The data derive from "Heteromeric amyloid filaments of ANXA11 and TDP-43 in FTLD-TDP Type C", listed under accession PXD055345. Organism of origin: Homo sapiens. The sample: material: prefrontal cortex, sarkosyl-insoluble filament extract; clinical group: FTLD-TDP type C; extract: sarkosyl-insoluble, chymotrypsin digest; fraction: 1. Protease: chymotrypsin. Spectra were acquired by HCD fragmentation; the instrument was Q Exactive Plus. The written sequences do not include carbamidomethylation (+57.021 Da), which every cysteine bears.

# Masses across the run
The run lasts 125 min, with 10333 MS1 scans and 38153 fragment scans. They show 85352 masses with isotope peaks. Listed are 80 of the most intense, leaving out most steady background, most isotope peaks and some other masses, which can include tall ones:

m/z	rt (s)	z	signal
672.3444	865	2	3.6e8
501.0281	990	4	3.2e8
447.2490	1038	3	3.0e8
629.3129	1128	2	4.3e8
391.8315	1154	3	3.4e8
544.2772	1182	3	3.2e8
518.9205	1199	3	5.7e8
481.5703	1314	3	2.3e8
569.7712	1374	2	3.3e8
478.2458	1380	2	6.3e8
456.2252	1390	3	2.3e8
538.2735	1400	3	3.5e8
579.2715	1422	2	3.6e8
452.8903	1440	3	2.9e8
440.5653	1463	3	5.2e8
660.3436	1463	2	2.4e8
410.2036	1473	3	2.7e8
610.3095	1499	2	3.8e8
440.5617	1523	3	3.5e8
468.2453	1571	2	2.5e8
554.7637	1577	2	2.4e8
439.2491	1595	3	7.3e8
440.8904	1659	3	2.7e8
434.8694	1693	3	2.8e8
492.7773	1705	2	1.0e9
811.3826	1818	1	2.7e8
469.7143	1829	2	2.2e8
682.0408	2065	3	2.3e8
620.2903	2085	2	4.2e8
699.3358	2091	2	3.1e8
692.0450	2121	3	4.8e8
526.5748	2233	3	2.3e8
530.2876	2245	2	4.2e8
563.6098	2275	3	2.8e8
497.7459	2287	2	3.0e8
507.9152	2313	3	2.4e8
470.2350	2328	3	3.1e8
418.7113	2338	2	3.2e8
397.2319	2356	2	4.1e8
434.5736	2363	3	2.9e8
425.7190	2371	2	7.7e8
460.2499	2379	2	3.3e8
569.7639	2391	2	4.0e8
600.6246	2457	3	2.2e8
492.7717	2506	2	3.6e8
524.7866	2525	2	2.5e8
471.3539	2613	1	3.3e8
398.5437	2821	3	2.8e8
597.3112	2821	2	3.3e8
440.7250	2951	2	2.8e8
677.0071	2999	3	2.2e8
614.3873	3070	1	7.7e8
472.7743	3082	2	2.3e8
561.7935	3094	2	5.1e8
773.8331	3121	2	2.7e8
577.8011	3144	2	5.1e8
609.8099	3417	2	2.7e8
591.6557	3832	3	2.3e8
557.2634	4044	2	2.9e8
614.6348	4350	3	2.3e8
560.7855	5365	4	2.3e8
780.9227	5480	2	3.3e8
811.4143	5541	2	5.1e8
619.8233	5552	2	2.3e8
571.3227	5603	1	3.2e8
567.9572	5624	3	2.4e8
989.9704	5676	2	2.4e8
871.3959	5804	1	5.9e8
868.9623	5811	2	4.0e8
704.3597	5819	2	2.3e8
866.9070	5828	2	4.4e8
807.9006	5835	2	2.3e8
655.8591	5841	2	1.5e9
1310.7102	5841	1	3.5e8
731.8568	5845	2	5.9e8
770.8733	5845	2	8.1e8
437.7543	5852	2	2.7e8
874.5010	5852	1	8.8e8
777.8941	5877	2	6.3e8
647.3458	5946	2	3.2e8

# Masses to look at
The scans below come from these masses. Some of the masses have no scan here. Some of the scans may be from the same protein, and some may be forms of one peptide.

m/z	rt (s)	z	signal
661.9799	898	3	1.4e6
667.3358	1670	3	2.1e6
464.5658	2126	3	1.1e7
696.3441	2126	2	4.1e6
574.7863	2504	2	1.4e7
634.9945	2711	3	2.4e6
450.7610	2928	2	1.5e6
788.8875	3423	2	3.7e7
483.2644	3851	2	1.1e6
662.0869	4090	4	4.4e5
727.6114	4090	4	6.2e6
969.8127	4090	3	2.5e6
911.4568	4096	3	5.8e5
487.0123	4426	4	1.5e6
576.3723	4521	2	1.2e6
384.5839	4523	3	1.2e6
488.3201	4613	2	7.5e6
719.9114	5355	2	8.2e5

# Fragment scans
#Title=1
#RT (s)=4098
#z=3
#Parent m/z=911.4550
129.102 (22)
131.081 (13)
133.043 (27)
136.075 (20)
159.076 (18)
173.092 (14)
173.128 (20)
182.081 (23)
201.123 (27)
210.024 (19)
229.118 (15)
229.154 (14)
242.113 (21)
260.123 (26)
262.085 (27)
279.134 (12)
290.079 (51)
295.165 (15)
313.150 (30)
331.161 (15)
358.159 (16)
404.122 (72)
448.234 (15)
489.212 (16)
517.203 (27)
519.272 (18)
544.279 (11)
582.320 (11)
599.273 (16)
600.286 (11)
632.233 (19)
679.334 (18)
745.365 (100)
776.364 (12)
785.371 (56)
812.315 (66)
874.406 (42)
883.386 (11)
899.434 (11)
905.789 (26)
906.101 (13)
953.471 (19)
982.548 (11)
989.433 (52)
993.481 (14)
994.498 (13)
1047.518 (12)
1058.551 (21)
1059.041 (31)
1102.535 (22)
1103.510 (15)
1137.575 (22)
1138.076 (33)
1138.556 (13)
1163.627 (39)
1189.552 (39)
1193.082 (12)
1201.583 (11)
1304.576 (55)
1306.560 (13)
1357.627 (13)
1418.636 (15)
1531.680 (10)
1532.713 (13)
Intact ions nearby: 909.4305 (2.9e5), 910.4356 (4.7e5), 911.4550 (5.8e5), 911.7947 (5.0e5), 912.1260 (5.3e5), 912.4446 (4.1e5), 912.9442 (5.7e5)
Marked peaks: 131.08: a2; 136.08: Imm-Y; 159.08: b2; 182.08: y1; 242.11: b3-H2O; 260.12: b3; 295.17: y2; 313.15: b4-H2O; 331.16: b4; 582.32: y5; 599.27: b7-H2O; 679.33: b13++; 776.36: b15-H2O++; 785.37: b15++; 905.79: precursor-NH3+++; 953.47: b10-H2O; 1058.55: y18++; 1137.58: y20++; 1138.08: y20++ iso1; 1163.63: y10; 1193.08: y21-NH3++
Match: SATAQGTPEKKEEPDPLQDKSISLY
Probability: 90%
From: Protein FAM210A (FAM210A, Q96ND0)

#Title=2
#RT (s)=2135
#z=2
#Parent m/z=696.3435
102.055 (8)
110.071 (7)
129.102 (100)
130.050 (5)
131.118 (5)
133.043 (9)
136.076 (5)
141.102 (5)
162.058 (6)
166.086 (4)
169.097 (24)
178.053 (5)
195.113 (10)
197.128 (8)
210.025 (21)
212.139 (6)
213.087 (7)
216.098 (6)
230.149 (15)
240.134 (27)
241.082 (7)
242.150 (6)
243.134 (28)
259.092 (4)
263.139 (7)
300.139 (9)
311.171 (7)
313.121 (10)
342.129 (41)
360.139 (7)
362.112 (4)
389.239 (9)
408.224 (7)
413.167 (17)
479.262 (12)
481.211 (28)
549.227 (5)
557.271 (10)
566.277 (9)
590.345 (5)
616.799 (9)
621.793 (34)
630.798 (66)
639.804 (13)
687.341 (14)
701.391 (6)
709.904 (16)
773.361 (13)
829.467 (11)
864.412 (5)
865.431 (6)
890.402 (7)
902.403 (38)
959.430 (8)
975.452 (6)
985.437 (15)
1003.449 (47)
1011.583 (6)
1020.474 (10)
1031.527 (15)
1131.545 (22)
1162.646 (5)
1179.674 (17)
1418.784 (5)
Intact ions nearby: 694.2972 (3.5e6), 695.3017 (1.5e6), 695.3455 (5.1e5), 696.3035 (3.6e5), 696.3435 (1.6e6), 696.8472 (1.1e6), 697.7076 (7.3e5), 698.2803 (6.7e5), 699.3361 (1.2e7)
Marked peaks: 102.06: Imm-E; 242.15: b2; 243.13: y2-H2O; 342.13: internal-EET-H2O; 360.14: internal-EET; 389.24: y3; 557.27: b9-H2O++; 566.28: b9++; 621.79: b10-H2O++; 630.80: b10++; 639.80: y10++; 687.34: precursor-H2O++; 773.36: b6; 902.40: b7; 975.45: a8; 985.44: b8-H2O; 1003.45: b8; 1131.55: b9
Match: LQDRMEETKEL
Probability: 99%
From: Protein FAM210A (FAM210A, Q96ND0)

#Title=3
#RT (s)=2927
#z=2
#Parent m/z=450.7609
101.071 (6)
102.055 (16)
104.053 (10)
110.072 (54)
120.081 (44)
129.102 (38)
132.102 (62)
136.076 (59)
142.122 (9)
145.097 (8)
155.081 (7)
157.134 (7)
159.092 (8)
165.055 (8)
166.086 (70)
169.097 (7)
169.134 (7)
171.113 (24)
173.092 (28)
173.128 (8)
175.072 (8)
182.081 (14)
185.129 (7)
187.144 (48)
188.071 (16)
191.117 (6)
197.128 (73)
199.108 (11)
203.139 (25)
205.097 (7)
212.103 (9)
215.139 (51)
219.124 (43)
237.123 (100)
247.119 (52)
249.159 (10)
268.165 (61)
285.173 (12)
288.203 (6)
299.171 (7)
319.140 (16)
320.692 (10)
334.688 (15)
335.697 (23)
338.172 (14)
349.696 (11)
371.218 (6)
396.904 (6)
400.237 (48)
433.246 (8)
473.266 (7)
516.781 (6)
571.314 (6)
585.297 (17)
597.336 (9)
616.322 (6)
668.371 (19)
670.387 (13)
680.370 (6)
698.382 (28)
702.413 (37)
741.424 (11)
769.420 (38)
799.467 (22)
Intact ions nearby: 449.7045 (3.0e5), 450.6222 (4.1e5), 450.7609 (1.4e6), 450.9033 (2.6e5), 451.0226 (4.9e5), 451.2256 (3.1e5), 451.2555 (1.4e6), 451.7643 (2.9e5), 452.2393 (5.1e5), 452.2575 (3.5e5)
Marked peaks: 102.06: Imm-E; 132.10: y1; 171.11: a2; 185.13: y2-H2O; 199.11: b2; 203.14: y2; 349.70: b6++; 400.24: y7++; 585.30: b5; 597.34: internal-PTREL; 668.37: internal-PTRELA; 670.39: a6; 680.37: b6-H2O; 698.38: b6; 702.41: y6; 741.42: a7; 769.42: b7; 799.47: y7
Match: TPTRELAL
Probability: 90%
Other contenders: TPTRELAI 10%
The I/L forms fit the peaks equally well.
From: Probable ATP-dependent RNA helicase DDX46 (DDX46, Q7L014) (or a close relative)

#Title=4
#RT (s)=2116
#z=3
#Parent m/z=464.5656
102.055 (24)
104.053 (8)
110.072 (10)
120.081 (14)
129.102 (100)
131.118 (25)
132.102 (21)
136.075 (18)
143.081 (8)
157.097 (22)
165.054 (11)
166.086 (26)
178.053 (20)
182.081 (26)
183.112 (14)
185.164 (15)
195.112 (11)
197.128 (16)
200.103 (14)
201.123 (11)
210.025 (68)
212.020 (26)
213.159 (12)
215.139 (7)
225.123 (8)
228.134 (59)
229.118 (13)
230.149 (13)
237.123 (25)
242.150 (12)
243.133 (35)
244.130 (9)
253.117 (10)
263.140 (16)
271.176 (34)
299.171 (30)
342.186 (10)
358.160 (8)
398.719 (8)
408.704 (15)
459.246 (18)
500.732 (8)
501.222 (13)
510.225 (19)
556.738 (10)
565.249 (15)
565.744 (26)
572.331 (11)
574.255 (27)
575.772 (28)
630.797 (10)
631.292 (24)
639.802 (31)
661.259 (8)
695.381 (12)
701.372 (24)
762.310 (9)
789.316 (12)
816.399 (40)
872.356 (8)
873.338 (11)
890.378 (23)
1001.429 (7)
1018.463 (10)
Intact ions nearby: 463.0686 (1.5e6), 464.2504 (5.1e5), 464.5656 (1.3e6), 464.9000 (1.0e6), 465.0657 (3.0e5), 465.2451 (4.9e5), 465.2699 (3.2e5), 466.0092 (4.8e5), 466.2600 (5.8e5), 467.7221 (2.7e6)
The same neutral mass as scan 2, in a different charge state and at about the same time. Recurring here: scan 2's b2, b10++ and y10++.
Marked peaks: 102.06: Imm-E; 104.05: Imm-M; 132.10: y1; 225.12: b2-NH3; 242.15: b2; 243.13: y2-H2O; 575.77: y9++; 630.80: b10++; 631.29: y10-NH3++; 639.80: y10++
Match: LQDRMEETKEL
Probability: 90%
From: Protein FAM210A (FAM210A, Q96ND0)

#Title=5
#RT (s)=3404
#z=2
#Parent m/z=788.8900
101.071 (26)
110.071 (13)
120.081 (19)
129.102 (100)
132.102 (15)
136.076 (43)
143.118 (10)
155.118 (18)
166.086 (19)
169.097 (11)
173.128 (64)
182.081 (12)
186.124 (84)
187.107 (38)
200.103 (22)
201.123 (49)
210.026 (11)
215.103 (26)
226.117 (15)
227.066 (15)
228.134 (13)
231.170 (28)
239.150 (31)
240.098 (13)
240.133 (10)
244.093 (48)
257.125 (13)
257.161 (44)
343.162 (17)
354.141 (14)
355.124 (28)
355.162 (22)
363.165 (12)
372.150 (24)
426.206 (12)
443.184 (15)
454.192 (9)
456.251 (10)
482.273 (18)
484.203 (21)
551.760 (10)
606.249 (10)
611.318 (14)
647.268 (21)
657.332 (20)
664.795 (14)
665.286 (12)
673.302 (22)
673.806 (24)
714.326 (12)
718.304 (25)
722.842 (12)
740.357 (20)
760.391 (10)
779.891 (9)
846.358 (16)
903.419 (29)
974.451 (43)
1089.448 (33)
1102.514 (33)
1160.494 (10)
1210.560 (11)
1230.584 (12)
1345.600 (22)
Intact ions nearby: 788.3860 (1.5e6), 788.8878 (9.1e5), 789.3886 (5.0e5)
Marked peaks: none made
Match: no confident match
A peptide near this m/z would explain some peaks: GKAPGAEEYAQQDVL/2 at m/z 788.39, with 132.10: y1; 186.12: b2; 231.17: y2; 257.16: b3; 482.27: b6; 611.32: b7; 740.36: b8; 903.42: b9; 974.45: b10; 1102.51: b11; 1345.60: b13

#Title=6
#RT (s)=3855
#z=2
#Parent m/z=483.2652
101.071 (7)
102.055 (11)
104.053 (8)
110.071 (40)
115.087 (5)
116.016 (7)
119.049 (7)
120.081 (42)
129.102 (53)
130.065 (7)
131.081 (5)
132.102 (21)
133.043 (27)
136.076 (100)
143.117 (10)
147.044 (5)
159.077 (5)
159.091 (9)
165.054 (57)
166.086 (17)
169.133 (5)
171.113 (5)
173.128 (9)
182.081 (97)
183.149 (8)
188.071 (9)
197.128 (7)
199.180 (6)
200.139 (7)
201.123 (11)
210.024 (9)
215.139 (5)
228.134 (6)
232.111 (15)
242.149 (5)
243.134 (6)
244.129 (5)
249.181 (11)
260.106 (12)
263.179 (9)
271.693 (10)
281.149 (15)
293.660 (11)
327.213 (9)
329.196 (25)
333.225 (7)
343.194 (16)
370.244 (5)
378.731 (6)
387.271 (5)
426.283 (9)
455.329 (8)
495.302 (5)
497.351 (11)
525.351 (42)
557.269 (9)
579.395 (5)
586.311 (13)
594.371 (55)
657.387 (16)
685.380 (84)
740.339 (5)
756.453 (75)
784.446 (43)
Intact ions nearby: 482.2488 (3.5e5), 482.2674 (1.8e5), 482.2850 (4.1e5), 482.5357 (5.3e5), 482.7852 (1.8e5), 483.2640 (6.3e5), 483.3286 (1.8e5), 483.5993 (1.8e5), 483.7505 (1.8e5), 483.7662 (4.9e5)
Marked peaks: 133.04: Imm-C(cam); 136.08: Imm-Y; 143.12: a2; 171.11: b2; 182.08: y1; 263.18: b5++; 281.15: y2; 327.21: b3; 343.19: b6++; 426.28: b4; 525.35: b5; 657.39: a6; 685.38: b6; 756.45: a7; 784.45: b7
Match: GLRVVCVY
Probability: 99%
From: Probable ATP-dependent RNA helicase DDX46 (DDX46, Q7L014)

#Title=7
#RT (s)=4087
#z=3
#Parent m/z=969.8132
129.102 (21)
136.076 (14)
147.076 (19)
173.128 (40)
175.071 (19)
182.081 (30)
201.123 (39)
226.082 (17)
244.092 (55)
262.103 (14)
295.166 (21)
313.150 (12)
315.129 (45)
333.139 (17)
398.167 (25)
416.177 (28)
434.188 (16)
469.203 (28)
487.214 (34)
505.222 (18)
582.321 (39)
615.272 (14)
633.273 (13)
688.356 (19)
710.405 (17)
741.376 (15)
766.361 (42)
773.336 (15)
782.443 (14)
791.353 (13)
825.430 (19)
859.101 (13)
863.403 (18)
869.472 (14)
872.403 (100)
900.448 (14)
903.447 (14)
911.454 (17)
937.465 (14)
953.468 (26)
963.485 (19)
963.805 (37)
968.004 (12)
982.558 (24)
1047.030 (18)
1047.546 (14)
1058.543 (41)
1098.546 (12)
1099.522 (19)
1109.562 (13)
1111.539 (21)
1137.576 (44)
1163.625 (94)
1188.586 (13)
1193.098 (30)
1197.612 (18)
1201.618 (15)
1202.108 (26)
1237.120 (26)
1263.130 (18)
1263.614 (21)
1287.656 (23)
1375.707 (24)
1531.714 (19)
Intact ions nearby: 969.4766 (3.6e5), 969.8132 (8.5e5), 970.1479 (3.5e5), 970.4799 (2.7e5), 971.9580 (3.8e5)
Marked peaks: 136.08: Imm-Y; 147.08: a2; 173.13: internal-SI-CO; 175.07: b2; 182.08: y1; 201.12: internal-SI; 244.09: b3-H2O; 262.10: b3; 295.17: y2; 315.13: b4-H2O; 333.14: b4; 416.18: b5-H2O; 434.19: b5; 487.21: b6-H2O; 505.22: b6; 582.32: y5; 615.27: b7-H2O; 633.27: b7; 688.36: y12++; 710.41: y6; 741.38: internal-PEKKEE; 766.36: b15++; 773.34: b9-H2O; 791.35: b9; 825.43: y7; 863.40: b17-H2O++; 872.40: b17++; 911.45: y25+++; 963.49: precursor-H2O+++; 963.81: precursor-NH3+++; 1058.54: y18++; 1137.58: y20++; 1163.63: y10; 1193.10: y21-NH3++; 1201.62: y21++; 1237.12: y22++; 1263.13: b24++; 1287.66: y23++; 1375.71: y12; 1531.71: b15
Match: SSSATAQGTPEKKEEPDPLQDKSISLY as its M+1 isotope
Probability: 99%
From: Protein FAM210A (FAM210A, Q96ND0)

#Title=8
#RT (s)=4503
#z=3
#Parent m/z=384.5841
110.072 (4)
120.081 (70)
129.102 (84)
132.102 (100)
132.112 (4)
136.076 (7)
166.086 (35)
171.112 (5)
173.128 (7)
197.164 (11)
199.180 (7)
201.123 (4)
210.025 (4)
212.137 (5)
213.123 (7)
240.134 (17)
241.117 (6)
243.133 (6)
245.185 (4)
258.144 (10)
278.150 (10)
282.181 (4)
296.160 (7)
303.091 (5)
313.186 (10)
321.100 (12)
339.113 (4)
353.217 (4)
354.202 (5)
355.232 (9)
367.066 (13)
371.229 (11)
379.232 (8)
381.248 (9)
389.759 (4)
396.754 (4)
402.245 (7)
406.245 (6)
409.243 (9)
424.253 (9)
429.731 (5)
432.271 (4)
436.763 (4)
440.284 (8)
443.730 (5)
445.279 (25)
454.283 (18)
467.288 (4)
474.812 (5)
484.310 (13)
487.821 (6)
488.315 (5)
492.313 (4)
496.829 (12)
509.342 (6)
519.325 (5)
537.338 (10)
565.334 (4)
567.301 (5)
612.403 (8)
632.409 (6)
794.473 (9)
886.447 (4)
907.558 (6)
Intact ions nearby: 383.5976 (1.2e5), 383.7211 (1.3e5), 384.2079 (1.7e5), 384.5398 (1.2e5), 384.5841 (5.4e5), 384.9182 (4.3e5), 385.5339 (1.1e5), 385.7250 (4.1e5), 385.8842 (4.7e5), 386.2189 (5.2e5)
Marked peaks: 132.10: y1; 240.13: b2-H2O; 241.12: b2-NH3; 245.19: y2; 258.14: b2; 278.15: internal-PPT-H2O; 296.16: internal-PPT; 353.22: b3-H2O; 354.20: b3-NH3; 355.23: b6++; 371.23: b3; 409.24: internal-PPTI; 424.25: internal-KPPT; 445.28: b8-H2O++; 454.28: b8++; 467.29: b4-NH3; 484.31: b4; 612.40: b5; 907.56: b8
Match: KELIKPPTIL
Probability: 99%
From: AP-3 complex subunit mu-1 (AP3M1, Q9Y2T2) (or a close relative)

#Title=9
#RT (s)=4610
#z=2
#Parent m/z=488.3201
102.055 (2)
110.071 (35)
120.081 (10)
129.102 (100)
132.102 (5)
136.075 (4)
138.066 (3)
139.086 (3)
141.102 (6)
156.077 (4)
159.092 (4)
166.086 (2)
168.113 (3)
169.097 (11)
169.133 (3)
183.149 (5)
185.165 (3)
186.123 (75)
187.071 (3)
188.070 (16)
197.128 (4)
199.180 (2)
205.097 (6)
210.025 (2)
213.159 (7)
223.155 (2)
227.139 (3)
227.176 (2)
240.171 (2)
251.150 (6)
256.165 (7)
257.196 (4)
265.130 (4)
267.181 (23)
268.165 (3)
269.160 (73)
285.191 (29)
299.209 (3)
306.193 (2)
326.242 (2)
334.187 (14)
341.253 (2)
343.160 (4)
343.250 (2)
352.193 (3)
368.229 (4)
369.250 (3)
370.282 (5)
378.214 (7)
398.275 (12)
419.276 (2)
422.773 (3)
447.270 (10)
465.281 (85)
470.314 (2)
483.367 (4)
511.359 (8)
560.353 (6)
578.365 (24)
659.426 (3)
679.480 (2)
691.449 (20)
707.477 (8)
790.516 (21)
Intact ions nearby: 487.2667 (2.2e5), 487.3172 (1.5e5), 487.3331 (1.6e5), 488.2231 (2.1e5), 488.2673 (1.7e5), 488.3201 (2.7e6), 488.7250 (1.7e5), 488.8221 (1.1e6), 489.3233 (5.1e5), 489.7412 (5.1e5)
Marked peaks: 110.07: Imm-H; 132.10: y1; 168.11: b2-H2O; 169.10: b2-NH3; 169.13: internal-PV-CO; 185.17: internal-VL-CO; 186.12: b2; 197.13: internal-PV; 199.18: internal-LI-CO; 213.16: internal-VL; 227.18: internal-LI; 251.15: y2-H2O; 257.20: a3; 267.18: b3-H2O; 268.17: b3-NH3; 269.16: y2; 285.19: b3; 326.24: internal-VLI; 334.19: internal-PVH; 341.25: internal-KVL; 368.23: y3; 370.28: a4; 398.28: b4; 422.77: b8++; 447.27: y4-H2O; 465.28: y4; 483.37: a5; 511.36: b5; 578.37: y5; 679.48: a7; 691.45: y6; 707.48: b7; 790.52: y7
Match: GKVLIPVHL
Probability: 99%
From: Protein FAM210A (FAM210A, Q96ND0)

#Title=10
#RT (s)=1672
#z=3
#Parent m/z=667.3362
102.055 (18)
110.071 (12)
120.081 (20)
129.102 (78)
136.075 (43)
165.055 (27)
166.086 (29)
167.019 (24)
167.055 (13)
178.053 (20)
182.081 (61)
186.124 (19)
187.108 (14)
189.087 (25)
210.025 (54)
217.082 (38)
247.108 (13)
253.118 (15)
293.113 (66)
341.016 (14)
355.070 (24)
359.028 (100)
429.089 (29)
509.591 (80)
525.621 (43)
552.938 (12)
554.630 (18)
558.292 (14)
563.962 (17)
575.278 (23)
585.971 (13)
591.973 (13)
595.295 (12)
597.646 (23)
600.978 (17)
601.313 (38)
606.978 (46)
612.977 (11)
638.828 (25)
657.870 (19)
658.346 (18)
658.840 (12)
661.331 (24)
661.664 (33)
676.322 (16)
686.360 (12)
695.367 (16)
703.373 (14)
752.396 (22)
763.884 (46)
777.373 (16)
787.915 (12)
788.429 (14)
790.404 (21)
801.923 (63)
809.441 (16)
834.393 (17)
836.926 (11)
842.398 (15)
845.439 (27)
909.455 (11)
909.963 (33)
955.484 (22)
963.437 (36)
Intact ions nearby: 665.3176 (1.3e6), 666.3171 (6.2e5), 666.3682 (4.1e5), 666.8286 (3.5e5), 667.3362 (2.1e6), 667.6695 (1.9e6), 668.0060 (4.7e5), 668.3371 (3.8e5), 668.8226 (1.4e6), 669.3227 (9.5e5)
Marked peaks: 102.06: Imm-E; 136.08: Imm-Y; 182.08: y1; 189.09: b2; 293.11: y2-H2O; 575.28: b5; 638.83: b12++; 661.33: precursor-H2O+++; 661.66: precursor-NH3+++; 676.32: b6; 686.36: b13-H2O++; 695.37: b13++; 752.40: b14++; 777.37: b7; 801.92: b15++; 834.39: b8; 836.93: b16-NH3++; 845.44: b16++; 909.96: b17++; 963.44: b9
Match: TSRTETTGEKGKINVSEY
Probability: 99%
From: Guanylate cyclase soluble subunit beta-1 (GUCY1B1, Q02153)

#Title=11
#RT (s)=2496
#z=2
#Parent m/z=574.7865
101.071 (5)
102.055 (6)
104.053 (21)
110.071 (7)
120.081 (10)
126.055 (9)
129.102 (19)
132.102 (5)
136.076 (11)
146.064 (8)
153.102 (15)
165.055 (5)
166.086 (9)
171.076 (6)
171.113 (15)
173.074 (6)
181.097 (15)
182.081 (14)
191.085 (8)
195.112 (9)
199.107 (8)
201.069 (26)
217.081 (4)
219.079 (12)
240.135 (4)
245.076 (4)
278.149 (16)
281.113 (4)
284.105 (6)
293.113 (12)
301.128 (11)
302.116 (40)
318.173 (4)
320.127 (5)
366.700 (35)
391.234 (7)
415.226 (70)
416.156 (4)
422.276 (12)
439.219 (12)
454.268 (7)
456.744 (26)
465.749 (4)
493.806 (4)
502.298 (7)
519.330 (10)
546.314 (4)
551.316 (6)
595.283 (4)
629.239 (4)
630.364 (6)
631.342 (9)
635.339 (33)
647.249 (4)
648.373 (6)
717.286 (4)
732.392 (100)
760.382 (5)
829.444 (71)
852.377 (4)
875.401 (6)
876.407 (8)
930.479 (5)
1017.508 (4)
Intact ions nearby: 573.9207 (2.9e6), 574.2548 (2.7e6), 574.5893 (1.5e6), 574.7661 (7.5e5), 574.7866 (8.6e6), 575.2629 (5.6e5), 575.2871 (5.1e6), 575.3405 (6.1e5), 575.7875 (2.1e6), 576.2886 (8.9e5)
Marked peaks: 102.06: Imm-E; 104.05: Imm-M; 136.08: Imm-Y; 171.11: internal-TP-CO; 181.10: internal-TP-H2O; 182.08: y1; 191.09: a2; 195.11: internal-PP; 199.11: internal-TP; 201.07: b2-H2O; 219.08: b2; 293.11: y2-H2O; 302.12: b3-H2O; 318.17: y5++; 320.13: b3; 366.70: y6++; 391.23: internal-PPPV; 415.23: y7++; 422.28: internal-PPVK; 439.22: y3; 454.27: internal-PVKE; 456.74: y8-H2O++; 465.75: y8++; 519.33: internal-PPPVK; 551.32: internal-PPVKE; 635.34: y5; 648.37: internal-PPPVKE; 732.39: y6; 829.44: y7
Match: MSTPPPVKEY
Probability: 99%
From: Protein FAM210A (FAM210A, Q96ND0)
Further peaks fit a co-eluting peptide: YHDETAQDEEDRVL/3 at m/z 573.92, with 132.10: y1; 301.13: b2; 416.16: b3; 502.30: y4; 631.34: y5; 717.29: b6; 760.38: y6

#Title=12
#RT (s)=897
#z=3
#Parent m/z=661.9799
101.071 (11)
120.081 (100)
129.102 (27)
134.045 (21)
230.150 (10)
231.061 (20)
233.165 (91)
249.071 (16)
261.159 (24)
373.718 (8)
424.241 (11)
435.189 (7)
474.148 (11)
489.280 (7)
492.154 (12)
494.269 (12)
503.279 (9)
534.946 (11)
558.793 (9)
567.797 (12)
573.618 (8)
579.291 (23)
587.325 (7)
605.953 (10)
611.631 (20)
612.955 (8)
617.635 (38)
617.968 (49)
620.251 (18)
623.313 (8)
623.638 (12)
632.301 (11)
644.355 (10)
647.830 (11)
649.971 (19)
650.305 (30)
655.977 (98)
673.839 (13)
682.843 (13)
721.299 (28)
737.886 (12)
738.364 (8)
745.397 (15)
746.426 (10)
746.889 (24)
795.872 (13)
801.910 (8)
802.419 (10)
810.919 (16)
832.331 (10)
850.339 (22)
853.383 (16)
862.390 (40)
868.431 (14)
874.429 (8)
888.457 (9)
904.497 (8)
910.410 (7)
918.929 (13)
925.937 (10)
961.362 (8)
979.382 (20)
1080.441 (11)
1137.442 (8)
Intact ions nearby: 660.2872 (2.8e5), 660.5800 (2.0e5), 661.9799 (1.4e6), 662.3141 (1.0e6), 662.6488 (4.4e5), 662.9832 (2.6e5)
Marked peaks: 101.07: Imm-Q; 120.08: Imm-F; 134.05: y1; 230.15: internal-TK; 231.06: y2-H2O; 233.17: a2; 249.07: y2; 261.16: b2; 373.72: b6++; 424.24: b7++; 474.15: y4-H2O; 492.15: y4; 494.27: b9-H2O++; 503.28: b9++; 558.79: b10-H2O++; 567.80: b10++; 612.96: y16+++; 620.25: y5; 623.31: b11-H2O++; 655.98: precursor-H2O+++; 673.84: b12-H2O++; 682.84: b12++; 721.30: y6; 737.89: b13-H2O++; 746.43: b6; 746.89: b13++; 801.91: b14-H2O++; 802.42: b14-H2O++ iso1; 810.92: b14++; 832.33: y7-H2O; 850.34: y7; 853.38: y15-H2O++; 862.39: y15++; 868.43: b15++; 904.50: b8; 910.41: y16-NH3++; 918.93: y16++; 925.94: b16++; 979.38: y8; 1080.44: y9; 1137.44: y10
Match: FLSRKNTGTEETKQDDD
Probability: 99%
From: Guanylate cyclase soluble subunit beta-1 (GUCY1B1, Q02153)

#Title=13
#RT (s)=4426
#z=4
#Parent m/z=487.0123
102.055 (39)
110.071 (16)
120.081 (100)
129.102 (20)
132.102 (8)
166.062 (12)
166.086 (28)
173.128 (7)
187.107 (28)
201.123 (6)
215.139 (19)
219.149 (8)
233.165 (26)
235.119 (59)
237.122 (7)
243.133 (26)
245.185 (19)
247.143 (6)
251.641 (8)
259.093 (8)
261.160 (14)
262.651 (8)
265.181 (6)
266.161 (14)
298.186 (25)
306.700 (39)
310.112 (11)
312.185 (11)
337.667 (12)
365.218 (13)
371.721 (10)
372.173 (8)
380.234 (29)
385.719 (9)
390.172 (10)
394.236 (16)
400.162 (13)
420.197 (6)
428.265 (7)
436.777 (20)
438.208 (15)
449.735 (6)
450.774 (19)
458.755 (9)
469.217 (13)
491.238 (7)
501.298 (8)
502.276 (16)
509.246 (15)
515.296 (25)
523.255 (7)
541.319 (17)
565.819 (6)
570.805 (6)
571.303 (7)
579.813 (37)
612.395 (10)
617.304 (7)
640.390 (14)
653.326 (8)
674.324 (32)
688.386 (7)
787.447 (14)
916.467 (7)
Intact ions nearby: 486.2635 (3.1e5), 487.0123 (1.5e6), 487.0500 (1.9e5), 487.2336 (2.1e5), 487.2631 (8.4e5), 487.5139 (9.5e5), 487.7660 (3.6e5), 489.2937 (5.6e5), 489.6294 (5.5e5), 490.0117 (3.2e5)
Marked peaks: none made
Match: none found

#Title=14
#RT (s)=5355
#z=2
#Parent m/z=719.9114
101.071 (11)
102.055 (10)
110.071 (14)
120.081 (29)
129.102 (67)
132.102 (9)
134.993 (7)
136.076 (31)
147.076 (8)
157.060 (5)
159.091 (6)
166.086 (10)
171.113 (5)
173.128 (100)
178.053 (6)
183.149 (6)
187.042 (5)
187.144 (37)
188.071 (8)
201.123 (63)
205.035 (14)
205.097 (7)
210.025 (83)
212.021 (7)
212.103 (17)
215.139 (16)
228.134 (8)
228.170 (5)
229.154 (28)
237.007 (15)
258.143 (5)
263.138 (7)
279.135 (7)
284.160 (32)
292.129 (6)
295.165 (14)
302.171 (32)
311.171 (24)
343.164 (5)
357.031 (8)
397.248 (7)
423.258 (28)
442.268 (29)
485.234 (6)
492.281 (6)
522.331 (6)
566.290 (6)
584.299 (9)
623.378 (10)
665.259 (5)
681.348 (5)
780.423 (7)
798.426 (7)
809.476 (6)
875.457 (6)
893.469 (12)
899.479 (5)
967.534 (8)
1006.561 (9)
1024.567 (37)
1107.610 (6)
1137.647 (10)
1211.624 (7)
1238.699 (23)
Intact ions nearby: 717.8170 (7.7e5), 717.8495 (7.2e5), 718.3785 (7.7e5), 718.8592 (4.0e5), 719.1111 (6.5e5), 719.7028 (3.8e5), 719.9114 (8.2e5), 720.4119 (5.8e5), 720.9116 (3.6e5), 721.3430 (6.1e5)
Marked peaks: 132.10: y1; 136.08: Imm-Y; 171.11: internal-LG; 173.13: a2; 187.14: internal-TL-CO; 201.12: b2; 215.14: internal-TL; 228.13: internal-LGG; 228.17: internal-VK; 284.16: b3-H2O; 295.17: y2; 302.17: b3; 397.25: b4-H2O; 423.26: y3; 492.28: internal-TVKY; 522.33: y4; 623.38: y5; 809.48: y7; 899.48: b10-H2O; 1006.56: y10-H2O; 1024.57: y10; 1137.65: y11; 1238.70: y12
Match: TVTLGGTSVTVKYL
Probability: 99%
From: Protein FAM210A (FAM210A, Q96ND0)

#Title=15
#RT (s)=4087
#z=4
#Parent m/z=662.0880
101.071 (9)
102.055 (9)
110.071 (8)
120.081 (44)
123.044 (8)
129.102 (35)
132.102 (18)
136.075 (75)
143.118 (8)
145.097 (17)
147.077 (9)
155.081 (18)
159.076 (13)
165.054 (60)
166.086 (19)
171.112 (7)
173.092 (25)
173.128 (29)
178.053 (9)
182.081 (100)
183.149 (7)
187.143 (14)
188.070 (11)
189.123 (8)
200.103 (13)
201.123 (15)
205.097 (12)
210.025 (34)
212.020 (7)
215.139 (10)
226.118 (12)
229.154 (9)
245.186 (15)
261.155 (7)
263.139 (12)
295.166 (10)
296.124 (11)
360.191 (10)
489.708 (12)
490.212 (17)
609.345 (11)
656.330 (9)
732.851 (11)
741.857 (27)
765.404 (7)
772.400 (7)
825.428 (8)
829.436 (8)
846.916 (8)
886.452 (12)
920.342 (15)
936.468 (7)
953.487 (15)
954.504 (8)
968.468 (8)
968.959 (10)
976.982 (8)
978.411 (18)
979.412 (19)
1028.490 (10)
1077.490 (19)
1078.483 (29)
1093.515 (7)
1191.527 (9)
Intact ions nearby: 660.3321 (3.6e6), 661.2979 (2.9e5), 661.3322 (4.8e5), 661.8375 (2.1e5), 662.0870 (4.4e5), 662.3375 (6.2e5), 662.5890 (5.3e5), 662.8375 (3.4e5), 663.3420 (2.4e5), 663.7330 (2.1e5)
Relative to scan 1, this peptide measures about 87.02 Da lighter. Shared peaks include that scan's y1 and y2. Shifted by that mass, divided by the ion's charge: scan 1's b15++ to 741.86 (b14++ here).
Marked peaks: 101.07: Imm-Q; 102.06: Imm-E; 136.08: Imm-Y; 145.10: a2; 155.08: b2-H2O; 173.09: b2; 182.08: y1; 226.12: b3-H2O; 295.17: y2; 732.85: b14-H2O++; 741.86: b14++; 825.43: y7; 846.92: b16++; 936.47: y8-NH3; 953.49: y8; 968.47: b18++
Match: ATAQGTPEKKEEPDPLQDKSISLY
Probability: 90%
From: Protein FAM210A (FAM210A, Q96ND0)

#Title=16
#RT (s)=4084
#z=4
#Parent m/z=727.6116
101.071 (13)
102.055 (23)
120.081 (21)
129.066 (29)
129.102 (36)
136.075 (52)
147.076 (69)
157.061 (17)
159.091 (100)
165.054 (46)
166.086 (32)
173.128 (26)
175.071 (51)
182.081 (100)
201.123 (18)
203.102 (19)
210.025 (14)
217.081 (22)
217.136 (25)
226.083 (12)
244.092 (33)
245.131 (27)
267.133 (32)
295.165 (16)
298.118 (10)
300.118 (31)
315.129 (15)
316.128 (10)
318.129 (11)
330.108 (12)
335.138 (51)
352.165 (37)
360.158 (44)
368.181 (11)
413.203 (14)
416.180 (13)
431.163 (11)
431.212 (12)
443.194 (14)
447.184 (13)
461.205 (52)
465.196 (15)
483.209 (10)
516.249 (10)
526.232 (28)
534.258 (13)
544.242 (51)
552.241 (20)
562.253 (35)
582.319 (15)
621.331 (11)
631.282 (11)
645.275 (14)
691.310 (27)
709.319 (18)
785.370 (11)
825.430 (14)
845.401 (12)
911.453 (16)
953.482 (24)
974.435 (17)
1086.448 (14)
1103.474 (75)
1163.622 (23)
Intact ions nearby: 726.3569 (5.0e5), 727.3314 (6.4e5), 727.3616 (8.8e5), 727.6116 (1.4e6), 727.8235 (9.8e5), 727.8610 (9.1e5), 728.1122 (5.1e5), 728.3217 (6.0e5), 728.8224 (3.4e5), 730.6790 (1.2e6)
Marked peaks: 101.07: Imm-Q; 102.06: Imm-E; 136.08: Imm-Y; 147.08: a2; 157.06: b2-H2O; 175.07: b2; 182.08: y1; 244.09: b3-H2O; 295.17: y2; 315.13: b4-H2O; 416.18: b5-H2O; 582.32: y5; 825.43: y7; 911.45: y25+++; 953.48: y8; 1163.62: y10
Match: SSSATAQGTPEKKEEPDPLQDKSISLY as its M+1 isotope
Probability: 90%
From: Protein FAM210A (FAM210A, Q96ND0)

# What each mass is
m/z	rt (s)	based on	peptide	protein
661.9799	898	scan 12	FLSRKNTGTEETKQDDD	GUCY1B1
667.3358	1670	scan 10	TSRTETTGEKGKINVSEY	GUCY1B1
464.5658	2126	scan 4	LQDRMEETKEL	FAM210A
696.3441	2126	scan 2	LQDRMEETKEL	FAM210A
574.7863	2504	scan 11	MSTPPPVKEY	FAM210A
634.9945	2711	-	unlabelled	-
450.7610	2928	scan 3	TPTRELAL	DDX46 (or a close relative)
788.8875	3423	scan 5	unlabelled	-
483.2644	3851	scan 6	GLRVVCVY	DDX46
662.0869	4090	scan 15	ATAQGTPEKKEEPDPLQDKSISLY	FAM210A
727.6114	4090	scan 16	SSSATAQGTPEKKEEPDPLQDKSISLY as its M+1 isotope	FAM210A
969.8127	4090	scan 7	SSSATAQGTPEKKEEPDPLQDKSISLY as its M+1 isotope	FAM210A
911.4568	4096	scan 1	SATAQGTPEKKEEPDPLQDKSISLY	FAM210A
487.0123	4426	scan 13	unlabelled	-
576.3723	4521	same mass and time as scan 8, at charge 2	KELIKPPTIL	AP3M1 (or a close relative)
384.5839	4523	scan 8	KELIKPPTIL	AP3M1 (or a close relative)
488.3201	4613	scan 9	GKVLIPVHL	FAM210A
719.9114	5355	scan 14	TVTLGGTSVTVKYL	FAM210A

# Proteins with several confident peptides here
- Scans 1, 2, 4, 7, 9, 11, 14, 15 and 16: 7 peptides of Protein FAM210A (FAM210A, Q96ND0). These scans cover residues 97-123, 134-142, 203-216 and 222-242 of its 272 residues.
- Scans 3 and 6: 2 peptides of Probable ATP-dependent RNA helicase DDX46 (DDX46, Q7L014). These scans cover residues 452-459 and 473-480 of its 1031 residues. 1 of the peptides could also come from a close relative.
- Scans 10 and 12: 2 peptides of Guanylate cyclase soluble subunit beta-1 (GUCY1B1, Q02153). These scans cover residues 550-567 and 603-619 of its 619 residues.